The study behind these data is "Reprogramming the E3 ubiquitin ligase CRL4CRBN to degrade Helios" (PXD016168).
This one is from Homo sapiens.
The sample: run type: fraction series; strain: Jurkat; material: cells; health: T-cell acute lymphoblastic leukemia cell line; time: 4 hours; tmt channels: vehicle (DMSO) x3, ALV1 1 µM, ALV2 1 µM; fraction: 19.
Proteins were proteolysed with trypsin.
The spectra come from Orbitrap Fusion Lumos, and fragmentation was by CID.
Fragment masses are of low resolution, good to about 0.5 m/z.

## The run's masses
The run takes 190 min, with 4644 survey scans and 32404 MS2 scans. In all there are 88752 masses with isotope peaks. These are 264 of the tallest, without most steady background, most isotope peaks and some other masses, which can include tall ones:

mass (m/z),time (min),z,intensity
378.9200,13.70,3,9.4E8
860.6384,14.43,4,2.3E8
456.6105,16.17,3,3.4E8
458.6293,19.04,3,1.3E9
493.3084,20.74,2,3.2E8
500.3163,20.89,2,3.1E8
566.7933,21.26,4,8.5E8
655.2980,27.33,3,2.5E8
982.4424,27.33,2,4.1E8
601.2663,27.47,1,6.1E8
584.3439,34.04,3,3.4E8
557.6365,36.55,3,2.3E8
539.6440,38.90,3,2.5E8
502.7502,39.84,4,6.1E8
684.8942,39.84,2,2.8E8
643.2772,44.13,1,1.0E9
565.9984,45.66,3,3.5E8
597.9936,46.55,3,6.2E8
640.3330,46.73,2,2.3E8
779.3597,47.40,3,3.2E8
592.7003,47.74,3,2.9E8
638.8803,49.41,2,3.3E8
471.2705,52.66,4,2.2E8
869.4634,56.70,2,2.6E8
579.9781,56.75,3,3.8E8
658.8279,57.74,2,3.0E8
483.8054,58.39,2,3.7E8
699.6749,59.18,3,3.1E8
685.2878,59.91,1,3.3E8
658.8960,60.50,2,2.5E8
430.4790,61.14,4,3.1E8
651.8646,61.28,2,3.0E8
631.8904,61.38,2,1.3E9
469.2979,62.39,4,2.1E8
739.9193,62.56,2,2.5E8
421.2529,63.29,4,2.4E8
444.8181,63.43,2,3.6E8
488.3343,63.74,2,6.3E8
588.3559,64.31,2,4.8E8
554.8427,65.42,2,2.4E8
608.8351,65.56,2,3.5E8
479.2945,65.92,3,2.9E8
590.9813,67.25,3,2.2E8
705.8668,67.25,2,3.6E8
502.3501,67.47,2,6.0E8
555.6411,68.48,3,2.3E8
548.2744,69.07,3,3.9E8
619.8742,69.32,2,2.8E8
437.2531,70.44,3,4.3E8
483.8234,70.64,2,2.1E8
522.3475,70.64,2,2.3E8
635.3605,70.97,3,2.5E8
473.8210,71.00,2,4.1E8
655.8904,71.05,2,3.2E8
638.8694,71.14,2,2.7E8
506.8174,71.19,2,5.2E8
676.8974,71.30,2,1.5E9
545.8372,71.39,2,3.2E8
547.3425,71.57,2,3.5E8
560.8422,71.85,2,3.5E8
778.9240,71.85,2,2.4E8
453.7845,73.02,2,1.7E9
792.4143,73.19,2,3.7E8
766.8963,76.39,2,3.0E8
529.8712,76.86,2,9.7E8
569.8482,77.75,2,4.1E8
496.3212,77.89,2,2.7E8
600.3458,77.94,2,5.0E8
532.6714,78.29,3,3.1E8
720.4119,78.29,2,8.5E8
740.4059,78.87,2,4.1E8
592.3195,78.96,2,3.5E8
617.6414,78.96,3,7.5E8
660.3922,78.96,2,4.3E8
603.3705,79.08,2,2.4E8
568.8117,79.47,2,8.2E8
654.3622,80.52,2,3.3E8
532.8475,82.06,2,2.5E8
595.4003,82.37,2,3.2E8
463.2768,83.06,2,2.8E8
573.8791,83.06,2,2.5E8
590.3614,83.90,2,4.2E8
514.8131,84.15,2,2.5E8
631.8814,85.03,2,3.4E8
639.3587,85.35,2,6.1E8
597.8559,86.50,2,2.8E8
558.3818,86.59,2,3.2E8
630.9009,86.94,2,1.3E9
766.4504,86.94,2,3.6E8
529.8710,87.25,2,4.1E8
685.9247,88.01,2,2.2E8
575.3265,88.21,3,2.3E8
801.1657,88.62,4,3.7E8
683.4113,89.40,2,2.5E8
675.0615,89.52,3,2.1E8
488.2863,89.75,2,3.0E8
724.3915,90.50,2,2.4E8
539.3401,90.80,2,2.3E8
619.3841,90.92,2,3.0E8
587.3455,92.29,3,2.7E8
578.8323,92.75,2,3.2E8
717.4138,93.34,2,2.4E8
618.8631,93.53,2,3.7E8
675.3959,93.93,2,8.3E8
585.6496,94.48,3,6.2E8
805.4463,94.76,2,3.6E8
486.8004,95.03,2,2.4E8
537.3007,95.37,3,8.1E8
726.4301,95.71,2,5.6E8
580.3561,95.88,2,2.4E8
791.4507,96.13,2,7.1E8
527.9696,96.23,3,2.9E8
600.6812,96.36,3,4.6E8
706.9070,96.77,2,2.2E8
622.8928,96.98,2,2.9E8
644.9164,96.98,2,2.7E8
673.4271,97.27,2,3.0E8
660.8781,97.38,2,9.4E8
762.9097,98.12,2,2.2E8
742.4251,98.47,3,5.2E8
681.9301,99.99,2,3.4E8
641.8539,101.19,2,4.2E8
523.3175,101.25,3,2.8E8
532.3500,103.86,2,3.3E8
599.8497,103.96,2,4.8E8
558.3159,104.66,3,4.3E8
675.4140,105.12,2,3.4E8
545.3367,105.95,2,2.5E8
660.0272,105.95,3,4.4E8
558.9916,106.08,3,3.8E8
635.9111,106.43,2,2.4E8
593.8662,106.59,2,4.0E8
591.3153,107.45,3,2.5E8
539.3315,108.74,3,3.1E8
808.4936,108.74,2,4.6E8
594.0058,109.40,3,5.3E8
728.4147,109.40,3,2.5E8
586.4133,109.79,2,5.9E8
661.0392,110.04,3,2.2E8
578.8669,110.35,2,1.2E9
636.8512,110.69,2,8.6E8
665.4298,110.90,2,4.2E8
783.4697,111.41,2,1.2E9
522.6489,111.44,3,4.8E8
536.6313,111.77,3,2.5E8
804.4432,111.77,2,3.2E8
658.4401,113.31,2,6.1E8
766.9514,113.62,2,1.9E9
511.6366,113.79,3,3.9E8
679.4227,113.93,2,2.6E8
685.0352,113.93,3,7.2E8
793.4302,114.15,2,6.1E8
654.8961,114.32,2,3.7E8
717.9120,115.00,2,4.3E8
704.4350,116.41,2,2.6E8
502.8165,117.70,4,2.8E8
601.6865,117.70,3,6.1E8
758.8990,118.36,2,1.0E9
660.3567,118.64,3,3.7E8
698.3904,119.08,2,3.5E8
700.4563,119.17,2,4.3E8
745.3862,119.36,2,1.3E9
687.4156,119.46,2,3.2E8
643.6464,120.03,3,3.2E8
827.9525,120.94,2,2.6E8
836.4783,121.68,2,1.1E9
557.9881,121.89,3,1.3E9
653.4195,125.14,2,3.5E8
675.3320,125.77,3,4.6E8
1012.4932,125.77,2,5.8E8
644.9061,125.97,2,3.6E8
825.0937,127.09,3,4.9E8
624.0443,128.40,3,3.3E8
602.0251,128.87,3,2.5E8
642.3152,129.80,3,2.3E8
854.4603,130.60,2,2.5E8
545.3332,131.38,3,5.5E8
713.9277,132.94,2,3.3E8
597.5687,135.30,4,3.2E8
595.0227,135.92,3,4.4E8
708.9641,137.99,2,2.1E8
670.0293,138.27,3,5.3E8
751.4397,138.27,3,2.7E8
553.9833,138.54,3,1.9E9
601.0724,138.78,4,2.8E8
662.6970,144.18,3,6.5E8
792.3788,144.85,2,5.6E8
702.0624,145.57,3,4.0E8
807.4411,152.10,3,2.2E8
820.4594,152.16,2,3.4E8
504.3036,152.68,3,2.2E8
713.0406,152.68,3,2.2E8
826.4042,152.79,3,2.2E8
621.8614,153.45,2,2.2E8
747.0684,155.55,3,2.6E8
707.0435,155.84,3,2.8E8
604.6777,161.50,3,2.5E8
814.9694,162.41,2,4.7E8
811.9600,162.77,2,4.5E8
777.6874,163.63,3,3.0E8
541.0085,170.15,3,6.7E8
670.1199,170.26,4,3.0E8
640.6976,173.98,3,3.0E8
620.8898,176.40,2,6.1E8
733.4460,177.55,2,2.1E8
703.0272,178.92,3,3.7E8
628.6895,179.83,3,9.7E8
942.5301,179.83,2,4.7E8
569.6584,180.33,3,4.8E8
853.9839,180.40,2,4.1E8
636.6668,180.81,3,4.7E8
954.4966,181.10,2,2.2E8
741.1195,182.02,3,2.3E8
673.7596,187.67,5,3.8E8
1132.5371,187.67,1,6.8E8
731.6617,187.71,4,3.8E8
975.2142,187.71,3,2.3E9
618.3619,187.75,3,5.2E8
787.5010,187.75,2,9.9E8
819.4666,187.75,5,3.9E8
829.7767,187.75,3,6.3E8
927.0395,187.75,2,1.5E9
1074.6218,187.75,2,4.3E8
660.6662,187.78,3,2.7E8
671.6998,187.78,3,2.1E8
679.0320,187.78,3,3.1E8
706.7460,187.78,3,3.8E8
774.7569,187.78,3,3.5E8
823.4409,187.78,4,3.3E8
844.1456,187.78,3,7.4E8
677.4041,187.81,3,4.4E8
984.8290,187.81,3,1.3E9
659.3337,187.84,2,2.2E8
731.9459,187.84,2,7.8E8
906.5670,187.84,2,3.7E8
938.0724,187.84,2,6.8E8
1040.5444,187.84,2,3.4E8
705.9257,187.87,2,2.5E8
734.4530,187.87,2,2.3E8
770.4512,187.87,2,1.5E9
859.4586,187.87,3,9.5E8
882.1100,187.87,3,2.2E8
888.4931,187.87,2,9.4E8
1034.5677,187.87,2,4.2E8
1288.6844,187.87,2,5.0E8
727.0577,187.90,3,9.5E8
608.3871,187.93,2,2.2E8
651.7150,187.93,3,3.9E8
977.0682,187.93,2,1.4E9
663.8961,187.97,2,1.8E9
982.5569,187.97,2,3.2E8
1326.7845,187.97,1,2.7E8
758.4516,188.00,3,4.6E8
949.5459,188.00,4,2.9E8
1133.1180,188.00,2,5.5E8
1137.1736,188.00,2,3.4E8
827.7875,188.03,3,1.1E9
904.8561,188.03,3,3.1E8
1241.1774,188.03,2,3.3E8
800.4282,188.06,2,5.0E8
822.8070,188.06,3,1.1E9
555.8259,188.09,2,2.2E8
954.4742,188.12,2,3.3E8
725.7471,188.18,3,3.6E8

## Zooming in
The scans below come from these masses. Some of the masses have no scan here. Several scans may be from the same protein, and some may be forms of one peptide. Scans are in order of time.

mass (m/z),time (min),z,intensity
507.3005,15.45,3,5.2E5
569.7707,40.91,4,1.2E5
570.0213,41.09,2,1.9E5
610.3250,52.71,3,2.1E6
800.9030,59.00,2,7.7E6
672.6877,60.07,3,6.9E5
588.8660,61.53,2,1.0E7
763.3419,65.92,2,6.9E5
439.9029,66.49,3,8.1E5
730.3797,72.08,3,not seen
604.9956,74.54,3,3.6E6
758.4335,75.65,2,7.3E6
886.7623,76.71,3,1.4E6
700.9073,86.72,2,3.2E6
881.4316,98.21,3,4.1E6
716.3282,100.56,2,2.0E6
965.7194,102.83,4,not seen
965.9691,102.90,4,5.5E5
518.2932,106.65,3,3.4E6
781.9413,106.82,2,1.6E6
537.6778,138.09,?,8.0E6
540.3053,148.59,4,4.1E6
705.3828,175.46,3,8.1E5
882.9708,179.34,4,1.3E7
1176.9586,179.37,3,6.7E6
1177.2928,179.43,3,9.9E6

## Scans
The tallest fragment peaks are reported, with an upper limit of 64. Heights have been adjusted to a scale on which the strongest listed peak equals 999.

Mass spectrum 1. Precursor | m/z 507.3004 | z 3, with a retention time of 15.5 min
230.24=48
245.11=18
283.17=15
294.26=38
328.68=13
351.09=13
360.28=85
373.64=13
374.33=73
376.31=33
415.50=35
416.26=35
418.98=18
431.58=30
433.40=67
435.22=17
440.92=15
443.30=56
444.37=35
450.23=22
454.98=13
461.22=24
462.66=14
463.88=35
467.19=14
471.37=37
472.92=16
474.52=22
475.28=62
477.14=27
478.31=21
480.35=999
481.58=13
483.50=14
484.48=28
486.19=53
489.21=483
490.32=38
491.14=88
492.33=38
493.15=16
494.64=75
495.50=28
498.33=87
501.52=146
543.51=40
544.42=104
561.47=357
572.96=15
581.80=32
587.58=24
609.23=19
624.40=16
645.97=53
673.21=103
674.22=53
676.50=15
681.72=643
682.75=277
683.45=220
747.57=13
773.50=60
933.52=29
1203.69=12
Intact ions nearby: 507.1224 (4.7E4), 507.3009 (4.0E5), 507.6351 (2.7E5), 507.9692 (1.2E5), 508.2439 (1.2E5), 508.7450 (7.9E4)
Ion assignments:
m/z 294.26: b1++
m/z 374.33: b2++
m/z 376.31: y1+
m/z 433.40: y2+
m/z 471.37: b4-H2O++
m/z 480.35: b4++
m/z 501.52: precursor-H2O+++
m/z 543.51: y3-H2O+
m/z 544.42: b5++ or y3-NH3+
m/z 561.47: y3+
m/z 587.58: b1+
m/z 676.50: y4+
m/z 773.50: y5+
m/z 933.52: y6+
Assignment: (tmt)-K(tmt)C(cam)PDQGK(tmt) [99%]
Source protein: Vacuolar protein sorting-associated protein 8 homolog (VPS8, Q8N3P4)

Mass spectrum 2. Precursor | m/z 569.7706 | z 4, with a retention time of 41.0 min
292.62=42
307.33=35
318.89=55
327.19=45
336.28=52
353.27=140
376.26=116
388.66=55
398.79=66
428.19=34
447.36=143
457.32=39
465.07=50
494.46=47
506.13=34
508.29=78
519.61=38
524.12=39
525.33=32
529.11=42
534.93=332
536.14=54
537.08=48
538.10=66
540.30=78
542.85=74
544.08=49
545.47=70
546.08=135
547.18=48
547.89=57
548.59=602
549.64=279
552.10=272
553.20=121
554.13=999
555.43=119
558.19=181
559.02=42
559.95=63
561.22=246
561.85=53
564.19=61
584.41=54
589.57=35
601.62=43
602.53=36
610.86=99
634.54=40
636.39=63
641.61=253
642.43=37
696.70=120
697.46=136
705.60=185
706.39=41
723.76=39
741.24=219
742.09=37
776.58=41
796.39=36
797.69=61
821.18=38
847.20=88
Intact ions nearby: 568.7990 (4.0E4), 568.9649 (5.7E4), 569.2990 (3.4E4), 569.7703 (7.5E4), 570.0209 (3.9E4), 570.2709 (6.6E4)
Ion assignments:
m/z 376.26: y1+
m/z 447.36: y2+
m/z 508.29: b2+
m/z 561.22: y7++
m/z 584.41: y3+
m/z 610.86: b12+++
m/z 636.39: b3+
m/z 641.61: y8++
m/z 705.60: y9++
m/z 741.24: y10++
m/z 796.39: b4+
m/z 847.20: b11++
Assignment: (tmt)-M(ox)MQC(cam)AQC(cam)DHWVHAK(tmt) [65%]; (tmt)-MM(ox)QC(cam)AQC(cam)DHWVHAK(tmt) [35%]
The fragments leave the site open.
Source protein: Histone-lysine N-methyltransferase 2B (KMT2B, Q9UMN6)

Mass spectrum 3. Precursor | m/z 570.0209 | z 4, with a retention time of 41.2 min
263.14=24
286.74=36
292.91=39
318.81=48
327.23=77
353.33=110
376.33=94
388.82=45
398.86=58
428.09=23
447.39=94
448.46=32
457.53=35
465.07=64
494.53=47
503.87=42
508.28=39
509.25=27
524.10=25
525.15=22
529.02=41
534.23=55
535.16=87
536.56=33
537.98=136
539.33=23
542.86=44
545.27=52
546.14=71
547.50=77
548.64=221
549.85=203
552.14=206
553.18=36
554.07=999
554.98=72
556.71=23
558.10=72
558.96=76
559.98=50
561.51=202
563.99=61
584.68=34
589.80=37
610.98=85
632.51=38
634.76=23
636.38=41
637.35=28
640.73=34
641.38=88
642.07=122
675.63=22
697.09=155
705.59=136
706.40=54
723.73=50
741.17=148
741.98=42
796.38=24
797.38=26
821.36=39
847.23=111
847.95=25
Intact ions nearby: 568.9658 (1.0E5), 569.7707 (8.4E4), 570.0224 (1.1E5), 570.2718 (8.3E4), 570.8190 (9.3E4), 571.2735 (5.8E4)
Ion assignments:
m/z 376.33: y1+
m/z 447.39: y2+
m/z 448.46: y2+ isotope
m/z 508.28: b2+
m/z 561.51: y7++
m/z 610.98: b12+++
m/z 636.38: b3+
m/z 641.38: y8++
m/z 705.59: y9++
m/z 741.17: y10++
m/z 796.38: b4+
m/z 847.23: b11++
Assignment: (tmt)-M(ox)MQC(cam)AQC(cam)DHWVHAK(tmt) as its M+1 isotope [65%]; (tmt)-MM(ox)QC(cam)AQC(cam)DHWVHAK(tmt) as its M+1 isotope [30%]
The fragments leave the site open.
Source protein: Histone-lysine N-methyltransferase 2B (KMT2B, Q9UMN6)

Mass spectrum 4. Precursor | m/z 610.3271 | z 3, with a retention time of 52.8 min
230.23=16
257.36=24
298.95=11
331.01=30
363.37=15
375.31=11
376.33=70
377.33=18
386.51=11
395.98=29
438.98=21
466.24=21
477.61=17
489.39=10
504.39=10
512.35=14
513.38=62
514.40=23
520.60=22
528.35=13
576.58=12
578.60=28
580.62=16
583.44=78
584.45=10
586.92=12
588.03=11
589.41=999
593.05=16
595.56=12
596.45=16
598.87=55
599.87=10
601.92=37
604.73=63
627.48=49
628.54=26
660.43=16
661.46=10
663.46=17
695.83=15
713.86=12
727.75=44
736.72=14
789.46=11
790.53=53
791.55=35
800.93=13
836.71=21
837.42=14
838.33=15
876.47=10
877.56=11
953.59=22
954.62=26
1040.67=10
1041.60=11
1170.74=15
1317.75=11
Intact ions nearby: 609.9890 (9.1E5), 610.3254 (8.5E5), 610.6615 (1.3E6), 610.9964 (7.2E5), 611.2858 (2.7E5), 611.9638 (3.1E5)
Ion assignments:
m/z 257.36: y2++
m/z 331.01: y3++
m/z 376.33: y1+
m/z 377.33: y1+ isotope
m/z 438.98: y5++
m/z 513.38: y2+
m/z 514.40: y2+ isotope
m/z 601.92: y7++
m/z 627.48: b4+
m/z 628.54: b4+ isotope
m/z 790.53: b5+
m/z 791.55: b5+ isotope
m/z 876.47: y5+
m/z 953.59: b6+
Assignment: (tmt)-AQVVYYSEM(ox)HK(tmt) [99%]
Source protein: Bridging integrator 3 (BIN3, Q9NQY0)

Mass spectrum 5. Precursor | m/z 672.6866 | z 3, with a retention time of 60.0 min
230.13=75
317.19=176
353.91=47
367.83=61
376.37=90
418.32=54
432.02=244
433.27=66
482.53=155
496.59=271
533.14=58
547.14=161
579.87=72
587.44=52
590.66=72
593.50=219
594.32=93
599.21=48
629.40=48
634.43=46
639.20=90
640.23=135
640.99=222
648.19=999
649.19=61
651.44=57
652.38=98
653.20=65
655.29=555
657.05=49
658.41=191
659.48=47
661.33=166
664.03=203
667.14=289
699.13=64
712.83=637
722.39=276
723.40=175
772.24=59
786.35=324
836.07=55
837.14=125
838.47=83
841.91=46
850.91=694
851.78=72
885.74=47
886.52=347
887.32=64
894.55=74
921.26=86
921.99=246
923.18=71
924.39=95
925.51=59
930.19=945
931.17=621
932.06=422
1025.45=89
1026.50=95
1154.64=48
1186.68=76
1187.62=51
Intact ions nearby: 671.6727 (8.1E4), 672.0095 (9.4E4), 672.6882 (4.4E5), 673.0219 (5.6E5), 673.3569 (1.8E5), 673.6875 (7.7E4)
Ion assignments:
m/z 317.19: y3+
m/z 367.83: b2++
m/z 432.02: b3++
m/z 496.59: b4++
m/z 547.14: b5++
m/z 587.44: b1+
m/z 590.66: b6++
m/z 593.50: y5+
m/z 594.32: y5+ isotope
m/z 648.19: b7++
m/z 712.83: b8++
m/z 722.39: y6+
m/z 786.35: b9++
m/z 850.91: b10++
m/z 924.39: y8+
m/z 925.51: y8+ isotope
m/z 1025.45: y9+
m/z 1154.64: y10+
Assignment: (tmt)-K(tmt)FQETSDEFEAAR [99%]
Source protein: Structural maintenance of chromosomes protein 1A (SMC1A, Q14683)

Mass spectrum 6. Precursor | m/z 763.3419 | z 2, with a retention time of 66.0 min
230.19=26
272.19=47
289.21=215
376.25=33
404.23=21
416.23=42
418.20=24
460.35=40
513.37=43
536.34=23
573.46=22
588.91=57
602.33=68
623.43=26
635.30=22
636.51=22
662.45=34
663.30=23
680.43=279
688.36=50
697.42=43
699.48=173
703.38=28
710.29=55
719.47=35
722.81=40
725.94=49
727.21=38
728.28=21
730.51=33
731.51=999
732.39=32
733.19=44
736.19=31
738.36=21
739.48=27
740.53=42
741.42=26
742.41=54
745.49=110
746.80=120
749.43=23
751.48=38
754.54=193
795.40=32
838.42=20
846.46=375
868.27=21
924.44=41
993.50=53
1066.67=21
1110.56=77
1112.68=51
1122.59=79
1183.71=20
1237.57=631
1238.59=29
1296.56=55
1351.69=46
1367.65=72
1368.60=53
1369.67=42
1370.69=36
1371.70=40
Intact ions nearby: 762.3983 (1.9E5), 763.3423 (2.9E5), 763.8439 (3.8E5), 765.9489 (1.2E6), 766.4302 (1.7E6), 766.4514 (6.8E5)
Ion assignments:
m/z 272.19: y2-NH3+
m/z 289.21: y2+
m/z 404.23: y3+
m/z 416.23: b1+
m/z 602.33: b3+
m/z 662.45: y5-H2O+
m/z 680.43: y5+
m/z 703.38: a4+
m/z 731.51: b4+
m/z 732.39: b4+ isotope
m/z 754.54: precursor-H2O++
m/z 795.40: y6+
m/z 846.46: b5+
m/z 924.44: y7+
m/z 993.50: b6+
m/z 1110.56: y9+
m/z 1122.59: b7+
m/z 1237.57: b8+
m/z 1238.59: b8+ isotope
m/z 1351.69: b9+
Assignment: (tmt)-WGEEDFEDNR [99%]
Source protein: DEP domain-containing protein 1B (DEPDC1B, Q8WUY9)

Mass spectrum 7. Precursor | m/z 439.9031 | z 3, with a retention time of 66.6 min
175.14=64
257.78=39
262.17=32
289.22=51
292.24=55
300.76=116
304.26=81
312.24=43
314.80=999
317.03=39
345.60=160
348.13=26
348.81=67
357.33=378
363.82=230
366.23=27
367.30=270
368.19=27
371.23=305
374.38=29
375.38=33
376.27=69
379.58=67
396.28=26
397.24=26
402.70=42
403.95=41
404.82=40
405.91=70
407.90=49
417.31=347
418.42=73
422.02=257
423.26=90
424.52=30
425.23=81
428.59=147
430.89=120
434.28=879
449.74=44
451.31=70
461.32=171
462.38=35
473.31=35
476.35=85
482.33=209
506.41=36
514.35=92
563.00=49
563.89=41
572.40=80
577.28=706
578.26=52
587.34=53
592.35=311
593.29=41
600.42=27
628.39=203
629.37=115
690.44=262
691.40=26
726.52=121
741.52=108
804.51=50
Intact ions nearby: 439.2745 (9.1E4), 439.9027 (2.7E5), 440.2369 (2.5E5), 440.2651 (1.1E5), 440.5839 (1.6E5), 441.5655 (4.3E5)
Ion assignments:
m/z 175.14: y1+
m/z 289.22: y4++
m/z 304.26: y2+
m/z 314.80: b3++
m/z 345.60: y5++
m/z 367.30: b1+
m/z 368.19: b1+ isotope
m/z 371.23: b4++
m/z 417.31: y3+
m/z 418.42: y3+ isotope
m/z 434.28: precursor-H2O+++
m/z 451.31: b5++
m/z 476.35: y7++
m/z 514.35: b2+
m/z 572.40: b7++
m/z 577.28: y4+
m/z 578.26: y4+ isotope
m/z 600.42: a3+
m/z 628.39: b3+
m/z 690.44: y5+
m/z 691.40: y5+ isotope
m/z 741.52: b4+
m/z 804.51: y6+
Assignment: (tmt)-HFNIC(cam)LER [99%]
Source protein: Double C2-like domain-containing protein alpha (DOC2A, Q14183)

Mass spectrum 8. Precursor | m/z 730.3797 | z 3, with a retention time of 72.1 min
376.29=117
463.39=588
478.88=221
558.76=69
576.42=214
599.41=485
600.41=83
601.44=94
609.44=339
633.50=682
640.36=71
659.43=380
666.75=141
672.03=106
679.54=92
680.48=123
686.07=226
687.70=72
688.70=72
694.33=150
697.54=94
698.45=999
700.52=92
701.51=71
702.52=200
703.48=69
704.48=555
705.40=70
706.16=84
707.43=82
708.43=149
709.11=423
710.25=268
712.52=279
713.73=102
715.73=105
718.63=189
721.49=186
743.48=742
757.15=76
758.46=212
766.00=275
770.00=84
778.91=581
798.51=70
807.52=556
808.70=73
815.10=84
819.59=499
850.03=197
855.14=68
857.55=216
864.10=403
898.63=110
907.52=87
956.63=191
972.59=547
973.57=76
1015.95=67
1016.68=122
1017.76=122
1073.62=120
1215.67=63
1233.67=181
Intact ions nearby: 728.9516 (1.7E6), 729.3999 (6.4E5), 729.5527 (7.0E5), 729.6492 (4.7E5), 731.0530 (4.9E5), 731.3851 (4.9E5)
Ion assignments:
m/z 376.29: y1+
m/z 463.39: y2+
m/z 478.88: y7++
m/z 558.76: y8++
m/z 576.42: y3+
m/z 609.44: y9++
m/z 633.50: y4+
m/z 659.43: b4+
m/z 666.75: y10++
m/z 686.07: b10++
m/z 704.48: y5+
m/z 705.40: y5+ isotope
m/z 707.43: y11-H2O++
m/z 743.48: b11++
m/z 757.15: y12-H2O++
m/z 758.46: b5+
m/z 766.00: y12++
m/z 770.00: b12-H2O++
m/z 778.91: b12++
m/z 798.51: b13-H2O++
m/z 807.52: b13++
m/z 819.59: y6+
m/z 855.14: b14-H2O++
m/z 857.55: b6+
m/z 864.10: b14++
m/z 898.63: b15-H2O++
m/z 907.52: b15++
m/z 956.63: y7+
m/z 972.59: b7+
m/z 973.57: b7+ isotope
m/z 1073.62: b8+
m/z 1215.67: b9-H2O+
m/z 1233.67: b9+
Assignment: (tmt)-NVTDVVN(deam)TC(cam)HDAGISK(tmt) [99%]
Source protein: RNA-splicing ligase RtcB homolog (RTCB, Q9Y3I0)

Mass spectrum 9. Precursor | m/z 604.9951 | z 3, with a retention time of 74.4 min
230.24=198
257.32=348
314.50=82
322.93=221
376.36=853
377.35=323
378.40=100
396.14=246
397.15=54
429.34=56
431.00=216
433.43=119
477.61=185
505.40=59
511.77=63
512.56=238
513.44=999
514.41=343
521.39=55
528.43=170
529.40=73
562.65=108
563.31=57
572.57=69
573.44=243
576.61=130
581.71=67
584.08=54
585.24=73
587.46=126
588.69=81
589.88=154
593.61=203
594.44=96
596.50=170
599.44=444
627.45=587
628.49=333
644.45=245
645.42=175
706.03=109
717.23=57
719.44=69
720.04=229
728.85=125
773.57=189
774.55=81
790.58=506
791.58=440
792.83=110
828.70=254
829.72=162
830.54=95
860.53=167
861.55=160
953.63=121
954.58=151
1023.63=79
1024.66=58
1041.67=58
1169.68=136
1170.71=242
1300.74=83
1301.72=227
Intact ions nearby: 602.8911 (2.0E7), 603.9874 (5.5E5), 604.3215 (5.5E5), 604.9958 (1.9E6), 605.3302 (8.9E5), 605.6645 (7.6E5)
Relative to scan 4, this peptide measures about 16.00 Da lighter. The peaks in common include scan 4's b4+, b5+, b6+, y1+, y2+ and y2++. Shifted by that mass, divided by the ion's charge: that scan's y3++ to 322.93, y5+ to 860.53, y5++ to 431.00.
Ion assignments:
m/z 257.32: y2++
m/z 322.93: y3++
m/z 376.36: y1+
m/z 429.34: b2+
m/z 431.00: y5++
m/z 477.61: b6++
m/z 512.56: y6++
m/z 513.44: y2+
m/z 514.41: y2+ isotope
m/z 528.43: b3+
m/z 529.40: b3+ isotope
m/z 576.61: b8-H2O++
m/z 599.44: precursor-H2O+++
m/z 627.45: b4+
m/z 644.45: y3+
m/z 719.44: b10++
m/z 773.57: y4+
m/z 774.55: y4+ isotope
m/z 790.58: b5+
m/z 860.53: y5+
m/z 953.63: b6+
m/z 1023.63: y6+
m/z 1024.66: y6+ isotope
m/z 1169.68: b8+
m/z 1300.74: b9+
Assignment: (tmt)-AQVVYYSEMHK(tmt) [99%]
Source protein: Bridging integrator 3 (BIN3, Q9NQY0)

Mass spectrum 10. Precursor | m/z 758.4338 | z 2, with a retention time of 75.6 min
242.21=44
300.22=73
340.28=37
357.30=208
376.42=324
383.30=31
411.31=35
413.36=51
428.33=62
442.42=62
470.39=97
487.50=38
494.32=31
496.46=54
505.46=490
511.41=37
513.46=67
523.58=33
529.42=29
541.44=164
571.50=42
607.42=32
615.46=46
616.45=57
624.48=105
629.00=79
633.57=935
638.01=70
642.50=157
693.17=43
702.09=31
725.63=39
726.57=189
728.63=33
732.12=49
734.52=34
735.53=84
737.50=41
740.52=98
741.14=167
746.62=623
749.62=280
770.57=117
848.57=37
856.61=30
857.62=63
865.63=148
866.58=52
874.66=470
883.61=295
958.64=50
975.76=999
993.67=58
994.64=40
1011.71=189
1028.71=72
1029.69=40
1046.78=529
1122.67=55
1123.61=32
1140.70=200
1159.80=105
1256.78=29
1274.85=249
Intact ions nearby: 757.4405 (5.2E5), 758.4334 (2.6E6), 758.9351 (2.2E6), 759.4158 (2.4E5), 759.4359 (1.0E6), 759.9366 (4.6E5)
Ion assignments:
m/z 242.21: b2+
m/z 340.28: b3-NH3+
m/z 357.30: b3+
m/z 376.42: y1+
m/z 442.42: a4+
m/z 470.39: b4+
m/z 487.50: y2-H2O+
m/z 505.46: y2+
m/z 513.46: a5+
m/z 541.44: b5+
m/z 615.46: y3-H2O+
m/z 616.45: y3-NH3+
m/z 624.48: b6-H2O+
m/z 633.57: y3+
m/z 638.01: y9++
m/z 642.50: b6+
m/z 702.09: y10++
m/z 728.63: y4-H2O+
m/z 746.62: y4+
m/z 749.62: precursor-H2O++
m/z 770.57: b7+
m/z 856.61: y5-H2O+
m/z 857.62: y5-NH3+
m/z 865.63: b8-H2O+
m/z 874.66: y5+
m/z 883.61: b8+
m/z 958.64: y6-NH3+
m/z 975.76: y6+
m/z 993.67: b9-H2O+
m/z 1011.71: b9+
m/z 1028.71: y7-H2O+
m/z 1046.78: y7+
m/z 1122.67: b10-H2O+
m/z 1140.70: b10+
m/z 1159.80: y8+
m/z 1256.78: y9-H2O+
m/z 1274.85: y9+
Assignment: LQDLATQLQEK(tmt) [99%]
Source protein: E3 ubiquitin-protein ligase BRE1B (RNF40, O75150)

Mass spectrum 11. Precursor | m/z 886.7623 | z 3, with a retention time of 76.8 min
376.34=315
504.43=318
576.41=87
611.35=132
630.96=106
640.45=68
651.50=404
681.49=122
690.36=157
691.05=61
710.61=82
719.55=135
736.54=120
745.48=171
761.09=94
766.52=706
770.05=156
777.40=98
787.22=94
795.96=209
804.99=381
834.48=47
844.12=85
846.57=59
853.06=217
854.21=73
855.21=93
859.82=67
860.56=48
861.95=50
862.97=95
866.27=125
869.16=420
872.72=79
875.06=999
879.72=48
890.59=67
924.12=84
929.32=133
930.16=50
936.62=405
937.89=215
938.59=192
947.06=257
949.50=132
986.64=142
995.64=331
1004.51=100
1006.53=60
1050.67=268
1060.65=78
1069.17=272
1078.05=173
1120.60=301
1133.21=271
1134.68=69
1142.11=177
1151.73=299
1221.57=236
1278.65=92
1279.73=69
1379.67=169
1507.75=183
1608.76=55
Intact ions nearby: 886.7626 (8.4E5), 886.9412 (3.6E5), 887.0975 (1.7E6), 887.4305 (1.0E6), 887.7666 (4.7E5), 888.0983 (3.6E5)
Ion assignments:
m/z 376.34: y1+
m/z 504.43: y2+
m/z 576.41: y8++
m/z 611.35: b10++
m/z 630.96: b11-H2O++
m/z 651.50: y3+
m/z 681.49: b12-H2O++
m/z 690.36: b4+ or b12++
m/z 691.05: y10++
m/z 710.61: y11-H2O++
m/z 719.55: y11++
m/z 745.48: b13-H2O++
m/z 761.09: y12-H2O++
m/z 766.52: y4+
m/z 770.05: y12++
m/z 777.40: b5+
m/z 795.96: b14-H2O++
m/z 804.99: b14++
m/z 834.48: b6+
m/z 846.57: y14-H2O++
m/z 853.06: b15-H2O++
m/z 861.95: b15++
m/z 879.72: y5+
m/z 890.59: b16++
m/z 936.62: y6+
m/z 947.06: b17++
m/z 949.50: b7+
m/z 995.64: b18-H2O++
m/z 1004.51: b18++
m/z 1006.53: b8+
m/z 1050.67: y7+
m/z 1069.17: b19-H2O++
m/z 1078.05: b19++
m/z 1120.60: b9+
m/z 1133.21: b20-H2O++
m/z 1134.68: y8-NH3+
m/z 1142.11: b20++
m/z 1151.73: y8+
m/z 1221.57: b10+
m/z 1278.65: b11+
m/z 1379.67: b12+
m/z 1507.75: b13+
m/z 1608.76: b14+
Assignment: (tmt)-PSM(ox)ESGDGNTGTQTNGLDFQK(tmt) [95%]
Source protein: POU domain, class 2, transcription factor 1 (POU2F1, P14859)

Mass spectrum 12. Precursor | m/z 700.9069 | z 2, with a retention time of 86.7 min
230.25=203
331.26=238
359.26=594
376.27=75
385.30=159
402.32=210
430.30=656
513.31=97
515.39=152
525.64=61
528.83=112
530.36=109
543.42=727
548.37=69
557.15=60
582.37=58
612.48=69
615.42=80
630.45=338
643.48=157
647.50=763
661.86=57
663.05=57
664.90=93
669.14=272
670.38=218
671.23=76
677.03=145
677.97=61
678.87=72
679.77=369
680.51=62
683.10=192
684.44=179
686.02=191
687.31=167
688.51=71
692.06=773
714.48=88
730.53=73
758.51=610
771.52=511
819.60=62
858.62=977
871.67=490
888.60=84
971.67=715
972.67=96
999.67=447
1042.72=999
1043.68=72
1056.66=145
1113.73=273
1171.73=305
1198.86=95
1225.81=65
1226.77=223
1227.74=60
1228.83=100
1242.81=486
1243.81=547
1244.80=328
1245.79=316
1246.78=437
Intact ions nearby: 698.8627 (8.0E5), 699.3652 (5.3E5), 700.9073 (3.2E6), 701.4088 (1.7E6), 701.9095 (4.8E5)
Ion assignments:
m/z 331.26: a1+
m/z 359.26: b1+
m/z 385.30: y4-NH3+
m/z 402.32: y4+ or a2+
m/z 430.30: b2+
m/z 513.31: y5-NH3+
m/z 515.39: a3+
m/z 530.36: y5+
m/z 543.42: b3+
m/z 612.48: b4-H2O+
m/z 630.45: b4+
m/z 643.48: y6+
m/z 692.06: precursor-H2O++
m/z 714.48: y7+
m/z 730.53: a6+
m/z 758.51: b6+
m/z 771.52: y8+
m/z 858.62: y9+
m/z 871.67: b7+
m/z 971.67: y10+
m/z 972.67: y10+ isotope
m/z 999.67: b8+
m/z 1042.72: y11+
m/z 1043.68: y11+ isotope
m/z 1056.66: b9+
m/z 1113.73: b10+
m/z 1226.77: b11+
m/z 1227.74: b11+ isotope
Assignment: (tmt)-EALSGALQGGLR [99%]
Source protein: Histone-lysine N-methyltransferase 2B (KMT2B, Q9UMN6)

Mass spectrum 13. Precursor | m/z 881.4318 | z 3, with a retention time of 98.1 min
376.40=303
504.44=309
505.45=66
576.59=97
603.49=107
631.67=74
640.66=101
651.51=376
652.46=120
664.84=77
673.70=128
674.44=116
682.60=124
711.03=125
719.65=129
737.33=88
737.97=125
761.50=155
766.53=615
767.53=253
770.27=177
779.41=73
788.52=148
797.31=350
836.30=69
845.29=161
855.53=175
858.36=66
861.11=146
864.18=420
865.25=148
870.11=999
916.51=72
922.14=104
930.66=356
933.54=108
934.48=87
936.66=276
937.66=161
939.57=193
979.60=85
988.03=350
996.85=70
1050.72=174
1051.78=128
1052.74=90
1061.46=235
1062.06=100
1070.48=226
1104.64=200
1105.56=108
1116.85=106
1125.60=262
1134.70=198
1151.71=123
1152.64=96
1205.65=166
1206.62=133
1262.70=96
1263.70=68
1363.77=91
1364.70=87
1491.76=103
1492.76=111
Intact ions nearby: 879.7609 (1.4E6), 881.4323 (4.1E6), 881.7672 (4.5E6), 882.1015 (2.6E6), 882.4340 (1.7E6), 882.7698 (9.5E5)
Compared with scan 11, this peptide measures about 15.99 Da lighter. The peaks in common include that scan's y3+, y4+, y6+, y7+, y8+, y8++, y11++ and y12++. Shifted by that mass, divided by the ion's charge: that scan's b5+ to 761.50, b7+ to 933.54, b9+ to 1104.64, b10+ to 1205.65, b10++ to 603.49.
Ion assignments:
m/z 376.40: y1+
m/z 504.44: y2+
m/z 505.45: y2+ isotope
m/z 576.59: y8++
m/z 603.49: b10++
m/z 640.66: y9++
m/z 651.51: y3+
m/z 652.46: y3+ isotope
m/z 674.44: b4+
m/z 719.65: y11++
m/z 761.50: b5+
m/z 766.53: y4+
m/z 767.53: y4+ isotope
m/z 770.27: y12++
m/z 797.31: b14++
m/z 855.53: y14++
m/z 916.51: b7-NH3+
m/z 933.54: b7+
m/z 936.66: y6+
m/z 937.66: y6+ isotope
m/z 996.85: b18++
m/z 1050.72: y7+
m/z 1051.78: y7+ isotope
m/z 1104.64: b9+
m/z 1105.56: b9+ isotope
m/z 1151.71: y8+
m/z 1152.64: y8+ isotope
m/z 1205.65: b10+
m/z 1206.62: b10+ isotope
m/z 1262.70: b11+
m/z 1263.70: b11+ isotope
m/z 1363.77: b12+
m/z 1364.70: b12+ isotope
m/z 1491.76: b13+
m/z 1492.76: b13+ isotope
Assignment: (tmt)-PSMESGDGNTGTQTNGLDFQK(tmt) [99%]
Source protein: POU domain, class 2, transcription factor 1 (POU2F1, P14859)

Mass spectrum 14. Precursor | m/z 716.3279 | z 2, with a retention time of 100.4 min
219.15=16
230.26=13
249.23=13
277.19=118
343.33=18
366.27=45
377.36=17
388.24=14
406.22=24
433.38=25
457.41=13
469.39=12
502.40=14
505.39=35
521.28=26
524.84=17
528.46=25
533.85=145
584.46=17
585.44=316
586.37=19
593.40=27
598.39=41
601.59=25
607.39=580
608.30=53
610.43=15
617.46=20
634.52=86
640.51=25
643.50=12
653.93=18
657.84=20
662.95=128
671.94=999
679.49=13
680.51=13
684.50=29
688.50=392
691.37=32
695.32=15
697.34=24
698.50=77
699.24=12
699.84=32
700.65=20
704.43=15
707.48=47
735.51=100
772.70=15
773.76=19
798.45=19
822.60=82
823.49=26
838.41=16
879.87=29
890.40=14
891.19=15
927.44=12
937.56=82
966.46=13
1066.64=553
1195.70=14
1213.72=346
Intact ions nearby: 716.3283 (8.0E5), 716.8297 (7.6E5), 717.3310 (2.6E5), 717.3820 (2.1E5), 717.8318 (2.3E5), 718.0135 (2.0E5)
Ion assignments:
m/z 366.27: y3+
m/z 505.39: b2+
m/z 634.52: b3+
m/z 697.34: y6+
m/z 735.51: b4+
m/z 822.60: b5+
m/z 823.49: b5+ isotope
m/z 937.56: b6+
m/z 1066.64: b7+
m/z 1213.72: b8+
Assignment: (tmt)-FQETSDEFEA [99%]
Source protein: Structural maintenance of chromosomes protein 1A (SMC1A, Q14683)

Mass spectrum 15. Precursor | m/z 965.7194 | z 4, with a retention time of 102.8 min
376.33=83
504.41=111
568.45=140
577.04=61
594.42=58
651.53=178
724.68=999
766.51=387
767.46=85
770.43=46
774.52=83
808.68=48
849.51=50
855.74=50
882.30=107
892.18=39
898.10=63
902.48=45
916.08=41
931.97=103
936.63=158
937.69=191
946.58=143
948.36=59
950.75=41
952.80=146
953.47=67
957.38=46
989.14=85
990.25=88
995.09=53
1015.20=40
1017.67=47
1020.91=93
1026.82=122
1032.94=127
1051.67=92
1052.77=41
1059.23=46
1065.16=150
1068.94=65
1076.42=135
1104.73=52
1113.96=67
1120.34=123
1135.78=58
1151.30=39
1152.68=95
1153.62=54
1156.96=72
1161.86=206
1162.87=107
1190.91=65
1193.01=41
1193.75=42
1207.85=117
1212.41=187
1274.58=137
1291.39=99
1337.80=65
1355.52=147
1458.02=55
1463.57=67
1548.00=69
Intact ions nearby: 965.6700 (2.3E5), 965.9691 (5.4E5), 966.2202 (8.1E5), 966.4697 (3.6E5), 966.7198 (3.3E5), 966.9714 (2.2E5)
Compared with scan 13, the neutral mass is about 1217.57 Da heavier. Recurring here: that scan's y1+, y2+, y3+, y4+, y6+ and y14++. Shifted by that mass, divided by the ion's charge: scan 13's b10++ to 1212.41 (b19++ here).
Ion assignments:
m/z 376.33: y1+
m/z 504.41: y2+
m/z 651.53: y3+
m/z 724.68: b9++
m/z 766.51: y4+
m/z 767.46: y4+ isotope
m/z 855.74: y14++
m/z 882.30: b12++
m/z 902.48: b6+
m/z 936.63: y6+
m/z 946.58: b13++
m/z 990.25: b14++
m/z 1076.42: b16++
m/z 1104.73: b17++
m/z 1152.68: b18-H2O++
m/z 1161.86: b18++
m/z 1212.41: b19++
m/z 1291.39: b21++
m/z 1355.52: b22++
m/z 1548.00: b26++
Assignment: (tmt)-MNNPSETSK(tmt)PSMESGDGNTGTQTNGLDFQK(tmt) [99%]
Source protein: POU domain, class 2, transcription factor 1 (POU2F1, P14859)

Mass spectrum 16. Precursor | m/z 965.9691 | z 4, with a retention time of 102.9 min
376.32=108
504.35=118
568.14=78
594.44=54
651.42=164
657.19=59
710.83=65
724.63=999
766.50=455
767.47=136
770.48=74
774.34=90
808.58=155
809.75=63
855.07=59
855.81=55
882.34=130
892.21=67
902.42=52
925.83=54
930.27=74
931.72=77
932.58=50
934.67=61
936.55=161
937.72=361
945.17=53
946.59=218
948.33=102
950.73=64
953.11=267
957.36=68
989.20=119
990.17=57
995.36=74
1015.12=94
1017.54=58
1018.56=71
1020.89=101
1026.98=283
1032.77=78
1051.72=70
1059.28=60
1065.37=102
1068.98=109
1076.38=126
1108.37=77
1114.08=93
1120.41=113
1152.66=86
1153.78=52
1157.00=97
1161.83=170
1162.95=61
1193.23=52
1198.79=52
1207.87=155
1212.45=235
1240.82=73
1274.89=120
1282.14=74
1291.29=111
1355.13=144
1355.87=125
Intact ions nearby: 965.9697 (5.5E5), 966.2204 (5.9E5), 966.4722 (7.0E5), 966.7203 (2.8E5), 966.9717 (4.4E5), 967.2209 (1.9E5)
Relative to scan 15, this peptide measures about 1.00 Da heavier. Shared peaks include scan 15's b19++, b21++, b22++, y1+, y2+, y3+, y4+ and y6+.
Ion assignments:
m/z 376.32: y1+
m/z 504.35: y2+
m/z 651.42: y3+
m/z 724.63: b9++
m/z 766.50: y4+
m/z 767.47: y4+ isotope
m/z 770.48: y12++
m/z 902.42: b6+
m/z 936.55: y6+
m/z 937.72: b13-H2O++ or b23+++
m/z 946.59: b13++
m/z 1018.56: b15++
m/z 1051.72: y7+
m/z 1076.38: b16++
m/z 1152.66: y8+
m/z 1153.78: y8+ isotope
m/z 1161.83: b18++ or y29-H2O+++
m/z 1207.87: y21++
m/z 1212.45: b19++
m/z 1240.82: b20++
m/z 1282.14: b21-H2O++
m/z 1291.29: b21++
m/z 1355.13: b22++
Assignment: (tmt)-MNNPSETSK(tmt)PSMESGDGNTGTQTN(deam)GLDFQK(tmt) [95%]
Source protein: POU domain, class 2, transcription factor 1 (POU2F1, P14859)

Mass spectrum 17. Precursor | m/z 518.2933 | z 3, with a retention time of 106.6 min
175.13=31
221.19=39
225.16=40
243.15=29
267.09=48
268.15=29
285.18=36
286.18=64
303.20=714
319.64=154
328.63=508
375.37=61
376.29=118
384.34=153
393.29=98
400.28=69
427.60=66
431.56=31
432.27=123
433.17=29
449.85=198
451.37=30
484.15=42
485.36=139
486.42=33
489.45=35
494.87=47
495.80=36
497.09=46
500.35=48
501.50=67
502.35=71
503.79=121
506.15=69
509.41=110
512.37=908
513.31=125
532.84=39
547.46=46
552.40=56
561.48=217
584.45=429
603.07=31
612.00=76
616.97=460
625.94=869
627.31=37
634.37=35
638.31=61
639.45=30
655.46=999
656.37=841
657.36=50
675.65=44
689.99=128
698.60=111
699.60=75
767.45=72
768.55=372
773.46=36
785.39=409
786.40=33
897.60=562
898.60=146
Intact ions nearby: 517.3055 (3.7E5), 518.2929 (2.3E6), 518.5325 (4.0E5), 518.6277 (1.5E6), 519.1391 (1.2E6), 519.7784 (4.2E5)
Ion assignments:
m/z 175.13: y1+
m/z 285.18: y2-H2O+
m/z 286.18: y2-NH3+
m/z 303.20: y2+
m/z 384.34: y6-H2O++
m/z 393.29: y6++
m/z 400.28: b2+
m/z 432.27: y3+
m/z 433.17: y3+ isotope
m/z 485.36: a3+ or y8++
m/z 512.37: precursor-H2O+++
m/z 561.48: b9++
m/z 584.45: b4+
m/z 616.97: b10-H2O++
m/z 625.94: b10++
m/z 638.31: y5-H2O+
m/z 639.45: y5-H2O+ isotope
m/z 655.46: b5+
m/z 656.37: y5+
m/z 657.36: y5+ isotope
m/z 689.99: b11++
m/z 768.55: b6+
m/z 785.39: y6+
m/z 786.40: y6+ isotope
m/z 897.60: b7+
m/z 898.60: b7+ isotope
Assignment: (tmt)-GLLAALEHSEQR [99%]
Source protein: Regulator of telomere elongation helicase 1 (RTEL1, Q9NZ71)

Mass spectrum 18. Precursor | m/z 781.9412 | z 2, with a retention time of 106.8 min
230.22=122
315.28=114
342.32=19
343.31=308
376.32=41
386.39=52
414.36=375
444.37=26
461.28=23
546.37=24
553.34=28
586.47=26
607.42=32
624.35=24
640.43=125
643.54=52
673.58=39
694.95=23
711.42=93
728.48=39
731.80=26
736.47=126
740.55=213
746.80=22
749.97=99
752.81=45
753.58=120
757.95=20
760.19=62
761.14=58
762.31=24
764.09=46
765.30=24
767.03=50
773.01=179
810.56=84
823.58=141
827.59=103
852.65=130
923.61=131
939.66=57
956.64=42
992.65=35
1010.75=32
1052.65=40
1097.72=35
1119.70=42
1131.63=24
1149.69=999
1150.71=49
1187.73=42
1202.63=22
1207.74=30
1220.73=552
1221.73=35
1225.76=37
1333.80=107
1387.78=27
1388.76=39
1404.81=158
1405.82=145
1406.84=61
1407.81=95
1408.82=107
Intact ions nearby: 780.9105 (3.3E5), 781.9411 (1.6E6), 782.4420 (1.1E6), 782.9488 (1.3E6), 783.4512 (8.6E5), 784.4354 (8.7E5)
Ion assignments:
m/z 315.28: a1+
m/z 343.31: b1+
m/z 386.39: a2+
m/z 414.36: b2+
m/z 553.34: y4+
m/z 607.42: y5-NH3+
m/z 624.35: y5+
m/z 640.43: b4+
m/z 711.42: y6+
m/z 753.58: b5+
m/z 773.01: precursor-H2O++
m/z 810.56: y7+
m/z 852.65: b6+
m/z 923.61: y8+
m/z 939.66: b7+
m/z 992.65: b8-H2O+
m/z 1010.75: b8+
m/z 1052.65: y9+
m/z 1097.72: b9+
m/z 1131.63: y10-H2O+
m/z 1149.69: y10+
m/z 1150.71: y10+ isotope
m/z 1202.63: y11-H2O+
m/z 1207.74: b10-H2O+
m/z 1220.73: y11+
m/z 1221.73: y11+ isotope
m/z 1225.76: b10+
m/z 1388.76: b11+
Assignment: (tmt)-LAPEIVSASQYR [99%]
Source protein: Inactive tyrosine-protein kinase PRAG1 (PRAG1, Q86YV5)

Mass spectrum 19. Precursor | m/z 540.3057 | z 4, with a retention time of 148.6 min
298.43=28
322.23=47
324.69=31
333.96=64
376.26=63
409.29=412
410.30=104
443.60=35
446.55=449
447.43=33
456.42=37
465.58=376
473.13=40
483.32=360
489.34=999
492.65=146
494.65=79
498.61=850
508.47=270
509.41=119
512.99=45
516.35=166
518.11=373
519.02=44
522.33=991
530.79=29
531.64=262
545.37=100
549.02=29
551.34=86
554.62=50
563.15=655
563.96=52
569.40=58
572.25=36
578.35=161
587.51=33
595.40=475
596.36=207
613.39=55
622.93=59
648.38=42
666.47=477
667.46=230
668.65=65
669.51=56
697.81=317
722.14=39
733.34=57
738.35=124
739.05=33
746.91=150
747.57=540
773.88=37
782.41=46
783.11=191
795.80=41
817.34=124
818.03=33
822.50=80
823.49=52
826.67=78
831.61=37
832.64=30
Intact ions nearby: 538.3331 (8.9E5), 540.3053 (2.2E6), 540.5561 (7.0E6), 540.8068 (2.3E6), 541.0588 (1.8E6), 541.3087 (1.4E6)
Ion assignments:
m/z 322.23: y2+
m/z 409.29: y3+
m/z 410.30: y3+ isotope
m/z 446.55: b9+++
m/z 456.42: b2+
m/z 465.58: b10+++
m/z 498.61: b11+++
m/z 508.47: y4+
m/z 509.41: y4+ isotope
m/z 518.11: y10++
m/z 522.33: b12+++
m/z 551.34: b13+++ or b3-H2O+
m/z 563.15: b7++
m/z 569.40: b3+
m/z 595.40: y5+
m/z 596.36: y5+ isotope
m/z 648.38: y6-H2O+
m/z 666.47: y6+
m/z 667.46: y6+ isotope
m/z 697.81: b10++
m/z 746.91: b11++
m/z 822.50: y8+
m/z 823.49: y8+ isotope
m/z 831.61: b5+
Assignment: (tmt)-LLLFDRHPDGVASVSFR [99%]
Source protein: 17S U2 SnRNP complex component HTATSF1 (HTATSF1, O43719)

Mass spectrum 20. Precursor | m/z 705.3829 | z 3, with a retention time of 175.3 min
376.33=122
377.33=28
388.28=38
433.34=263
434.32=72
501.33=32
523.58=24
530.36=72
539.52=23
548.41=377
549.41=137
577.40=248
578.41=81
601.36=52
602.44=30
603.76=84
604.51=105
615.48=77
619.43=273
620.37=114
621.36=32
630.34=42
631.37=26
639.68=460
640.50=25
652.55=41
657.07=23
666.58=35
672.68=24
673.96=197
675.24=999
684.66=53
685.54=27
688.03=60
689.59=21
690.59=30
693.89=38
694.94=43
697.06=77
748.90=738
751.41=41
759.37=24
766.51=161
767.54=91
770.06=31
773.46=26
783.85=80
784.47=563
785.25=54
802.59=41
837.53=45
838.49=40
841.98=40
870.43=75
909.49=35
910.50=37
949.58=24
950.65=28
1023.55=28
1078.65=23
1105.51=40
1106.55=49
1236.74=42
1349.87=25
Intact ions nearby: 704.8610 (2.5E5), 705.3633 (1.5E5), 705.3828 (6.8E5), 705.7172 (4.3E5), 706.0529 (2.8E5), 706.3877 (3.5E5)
Ion assignments:
m/z 376.33: y1+
m/z 377.33: y1+ isotope
m/z 433.34: y2+
m/z 434.32: y2+ isotope
m/z 539.52: b7++
m/z 548.41: y3+
m/z 577.40: b3+
m/z 578.41: b3+ isotope
m/z 601.36: y4-H2O+
m/z 603.76: b8++
m/z 619.43: y4+
m/z 620.37: y4+ isotope
m/z 639.68: b9++
m/z 657.07: y10++
m/z 675.24: b10++
m/z 766.51: y5+
m/z 767.54: y5+ isotope
m/z 802.59: b5+
m/z 837.53: y6+
m/z 949.58: b6+
Assignment: (tmt)-TFVPQFQEAAFAN(deam)GK(tmt) [98%]
Source protein: BRISC and BRCA1-A complex member 2 (BABAM2, Q9NXR7)

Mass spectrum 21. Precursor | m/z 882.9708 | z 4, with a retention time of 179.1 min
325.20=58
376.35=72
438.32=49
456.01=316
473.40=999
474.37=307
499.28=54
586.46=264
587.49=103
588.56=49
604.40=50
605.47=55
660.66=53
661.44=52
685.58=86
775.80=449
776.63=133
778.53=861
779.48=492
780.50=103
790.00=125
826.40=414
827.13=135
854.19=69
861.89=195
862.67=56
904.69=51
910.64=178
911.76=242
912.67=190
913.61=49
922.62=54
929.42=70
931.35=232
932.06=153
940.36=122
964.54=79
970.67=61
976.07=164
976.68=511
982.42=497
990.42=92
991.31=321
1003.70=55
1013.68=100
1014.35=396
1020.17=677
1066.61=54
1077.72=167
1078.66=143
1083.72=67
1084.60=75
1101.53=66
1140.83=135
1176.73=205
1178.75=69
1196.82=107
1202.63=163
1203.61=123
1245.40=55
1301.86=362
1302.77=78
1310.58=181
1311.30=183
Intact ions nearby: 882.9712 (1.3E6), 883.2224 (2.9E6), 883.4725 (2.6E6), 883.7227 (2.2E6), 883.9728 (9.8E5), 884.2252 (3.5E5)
Ion assignments:
m/z 376.35: y1+
m/z 456.01: y6++
m/z 473.40: y2+
m/z 474.37: y2+ isotope
m/z 586.46: y3+
m/z 587.49: y3+ isotope
m/z 685.58: y4+
m/z 775.80: y12++
m/z 778.53: b5+
m/z 779.48: b5+ isotope
m/z 826.40: y13++
m/z 854.19: b14++
m/z 861.89: y14++
m/z 904.69: b15++
m/z 910.64: y6+
m/z 940.36: b16++
m/z 976.68: y16++
m/z 990.42: b17++
m/z 1003.70: b7+
m/z 1020.17: y17++
m/z 1310.58: b23++
Assignment: (tmt)-FSNSIPQSQTGNSETATPTNVDLPQVIPK(tmt) [90%]
Source protein: 28S rRNA (cytosine(4447)-C(5))-methyltransferase (NOP2, P46087)

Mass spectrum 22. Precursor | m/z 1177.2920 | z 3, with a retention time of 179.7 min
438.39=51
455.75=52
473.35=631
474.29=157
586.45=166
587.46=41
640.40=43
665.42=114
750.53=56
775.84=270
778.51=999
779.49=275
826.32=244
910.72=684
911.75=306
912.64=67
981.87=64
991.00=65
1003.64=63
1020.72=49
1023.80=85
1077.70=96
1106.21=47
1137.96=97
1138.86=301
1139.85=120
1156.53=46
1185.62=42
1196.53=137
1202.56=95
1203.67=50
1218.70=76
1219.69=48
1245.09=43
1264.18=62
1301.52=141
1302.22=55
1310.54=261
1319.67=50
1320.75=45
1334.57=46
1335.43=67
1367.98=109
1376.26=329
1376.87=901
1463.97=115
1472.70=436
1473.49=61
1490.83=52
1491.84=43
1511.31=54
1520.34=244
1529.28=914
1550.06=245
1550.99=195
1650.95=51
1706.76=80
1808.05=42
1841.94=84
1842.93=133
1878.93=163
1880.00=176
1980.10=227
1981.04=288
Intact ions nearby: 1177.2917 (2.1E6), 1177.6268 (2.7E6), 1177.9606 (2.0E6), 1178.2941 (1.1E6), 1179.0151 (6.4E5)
Compared with scan 21, the neutral mass is about 1.00 Da heavier. Recurring here: that scan's b5+, b7+, b23++, y2+, y3+ and y6+.
Ion assignments:
m/z 438.39: b6++
m/z 473.35: y2+
m/z 474.29: y2+ isotope
m/z 586.45: y3+
m/z 587.46: y3+ isotope
m/z 665.42: b4+
m/z 750.53: a5+
m/z 778.51: b5+
m/z 779.49: b5+ isotope
m/z 910.72: y6+
m/z 911.75: y6+ isotope
m/z 1003.64: b7+
m/z 1020.72: y17++
m/z 1023.80: y7+
m/z 1077.70: y18++
m/z 1106.21: y19++
m/z 1138.86: y8+
m/z 1139.85: y8+ isotope
m/z 1156.53: y20++
m/z 1196.53: b21++
m/z 1218.70: b9+
m/z 1219.69: b9+ isotope
m/z 1245.09: b22-H2O++
m/z 1264.18: y22++
m/z 1310.54: b23++
m/z 1319.67: b10+
m/z 1320.75: b10+ isotope
m/z 1367.98: y24-H2O++
m/z 1376.26: y24++
m/z 1463.97: b26-H2O++
m/z 1472.70: b26++
m/z 1490.83: b12+
m/z 1491.84: b12+ isotope
m/z 1520.34: b27-H2O++
m/z 1529.28: b27++
m/z 1706.76: b14+
m/z 1808.05: b15+
m/z 1878.93: b16+
m/z 1880.00: b16+ isotope
m/z 1980.10: b17+
m/z 1981.04: b17+ isotope
Assignment: (tmt)-FSNSIPQSQTGNSETATPTN(deam)VDLPQVIPK(tmt) [65%]; (tmt)-FSNSIPQSQTGN(deam)SETATPTNVDLPQVIPK(tmt) [15%]
The fragments leave the site open.
Source protein: 28S rRNA (cytosine(4447)-C(5))-methyltransferase (NOP2, P46087), if the peptide is right

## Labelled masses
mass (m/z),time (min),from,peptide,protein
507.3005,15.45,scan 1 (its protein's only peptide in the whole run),(tmt)-K(tmt)C(cam)PDQGK(tmt),VPS8 (rests on one peptide)
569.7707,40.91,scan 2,(tmt)-M(ox)MQC(cam)AQC(cam)DHWVHAK(tmt) (site uncertain),KMT2B
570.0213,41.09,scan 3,(tmt)-M(ox)MQC(cam)AQC(cam)DHWVHAK(tmt) as its M+1 isotope (site uncertain),KMT2B
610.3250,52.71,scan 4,(tmt)-AQVVYYSEM(ox)HK(tmt),BIN3
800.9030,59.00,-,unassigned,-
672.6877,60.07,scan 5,(tmt)-K(tmt)FQETSDEFEAAR,SMC1A
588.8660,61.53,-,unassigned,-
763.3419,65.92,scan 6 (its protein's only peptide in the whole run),(tmt)-WGEEDFEDNR,DEPDC1B (rests on one peptide)
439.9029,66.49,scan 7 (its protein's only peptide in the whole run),(tmt)-HFNIC(cam)LER,DOC2A (rests on one peptide)
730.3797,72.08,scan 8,(tmt)-NVTDVVN(deam)TC(cam)HDAGISK(tmt),RTCB
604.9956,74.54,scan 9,(tmt)-AQVVYYSEMHK(tmt),BIN3
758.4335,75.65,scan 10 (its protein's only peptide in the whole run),LQDLATQLQEK(tmt),RNF40 (rests on one peptide)
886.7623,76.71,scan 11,(tmt)-PSM(ox)ESGDGNTGTQTNGLDFQK(tmt),POU2F1
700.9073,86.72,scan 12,(tmt)-EALSGALQGGLR,KMT2B
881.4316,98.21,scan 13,(tmt)-PSMESGDGNTGTQTNGLDFQK(tmt),POU2F1
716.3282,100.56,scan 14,(tmt)-FQETSDEFEA,SMC1A
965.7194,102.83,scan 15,(tmt)-MNNPSETSK(tmt)PSMESGDGNTGTQTNGLDFQK(tmt),POU2F1
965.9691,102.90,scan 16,(tmt)-MNNPSETSK(tmt)PSMESGDGNTGTQTN(deam)GLDFQK(tmt),POU2F1
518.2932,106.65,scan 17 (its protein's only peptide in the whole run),(tmt)-GLLAALEHSEQR,RTEL1 (rests on one peptide)
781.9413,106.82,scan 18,(tmt)-LAPEIVSASQYR,PRAG1
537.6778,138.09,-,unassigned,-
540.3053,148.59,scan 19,(tmt)-LLLFDRHPDGVASVSFR,HTATSF1
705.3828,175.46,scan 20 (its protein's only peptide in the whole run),(tmt)-TFVPQFQEAAFAN(deam)GK(tmt),BABAM2 (rests on one peptide)
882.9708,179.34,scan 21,(tmt)-FSNSIPQSQTGNSETATPTNVDLPQVIPK(tmt),NOP2
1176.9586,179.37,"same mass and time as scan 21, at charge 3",(tmt)-FSNSIPQSQTGNSETATPTNVDLPQVIPK(tmt),NOP2
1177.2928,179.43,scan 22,(tmt)-FSNSIPQSQTGNSETATPTN(deam)VDLPQVIPK(tmt) (uncertain),"NOP2, if the peptide is right"

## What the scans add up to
- Scans 2, 3 and 12: 2 peptides of Histone-lysine N-methyltransferase 2B (KMT2B, Q9UMN6). These scans cover residues 1354-1367 and 1403-1414 of its 2715 residues.
- Scans 5 and 14: 2 peptides of Structural maintenance of chromosomes protein 1A (SMC1A, Q14683). These scans cover residues 1037-1049 of its 1233 residues.
- Scans 11, 13, 15 and 16: 2 peptides of POU domain, class 2, transcription factor 1 (POU2F1, P14859). These scans cover residues 1-30 of its 743 residues.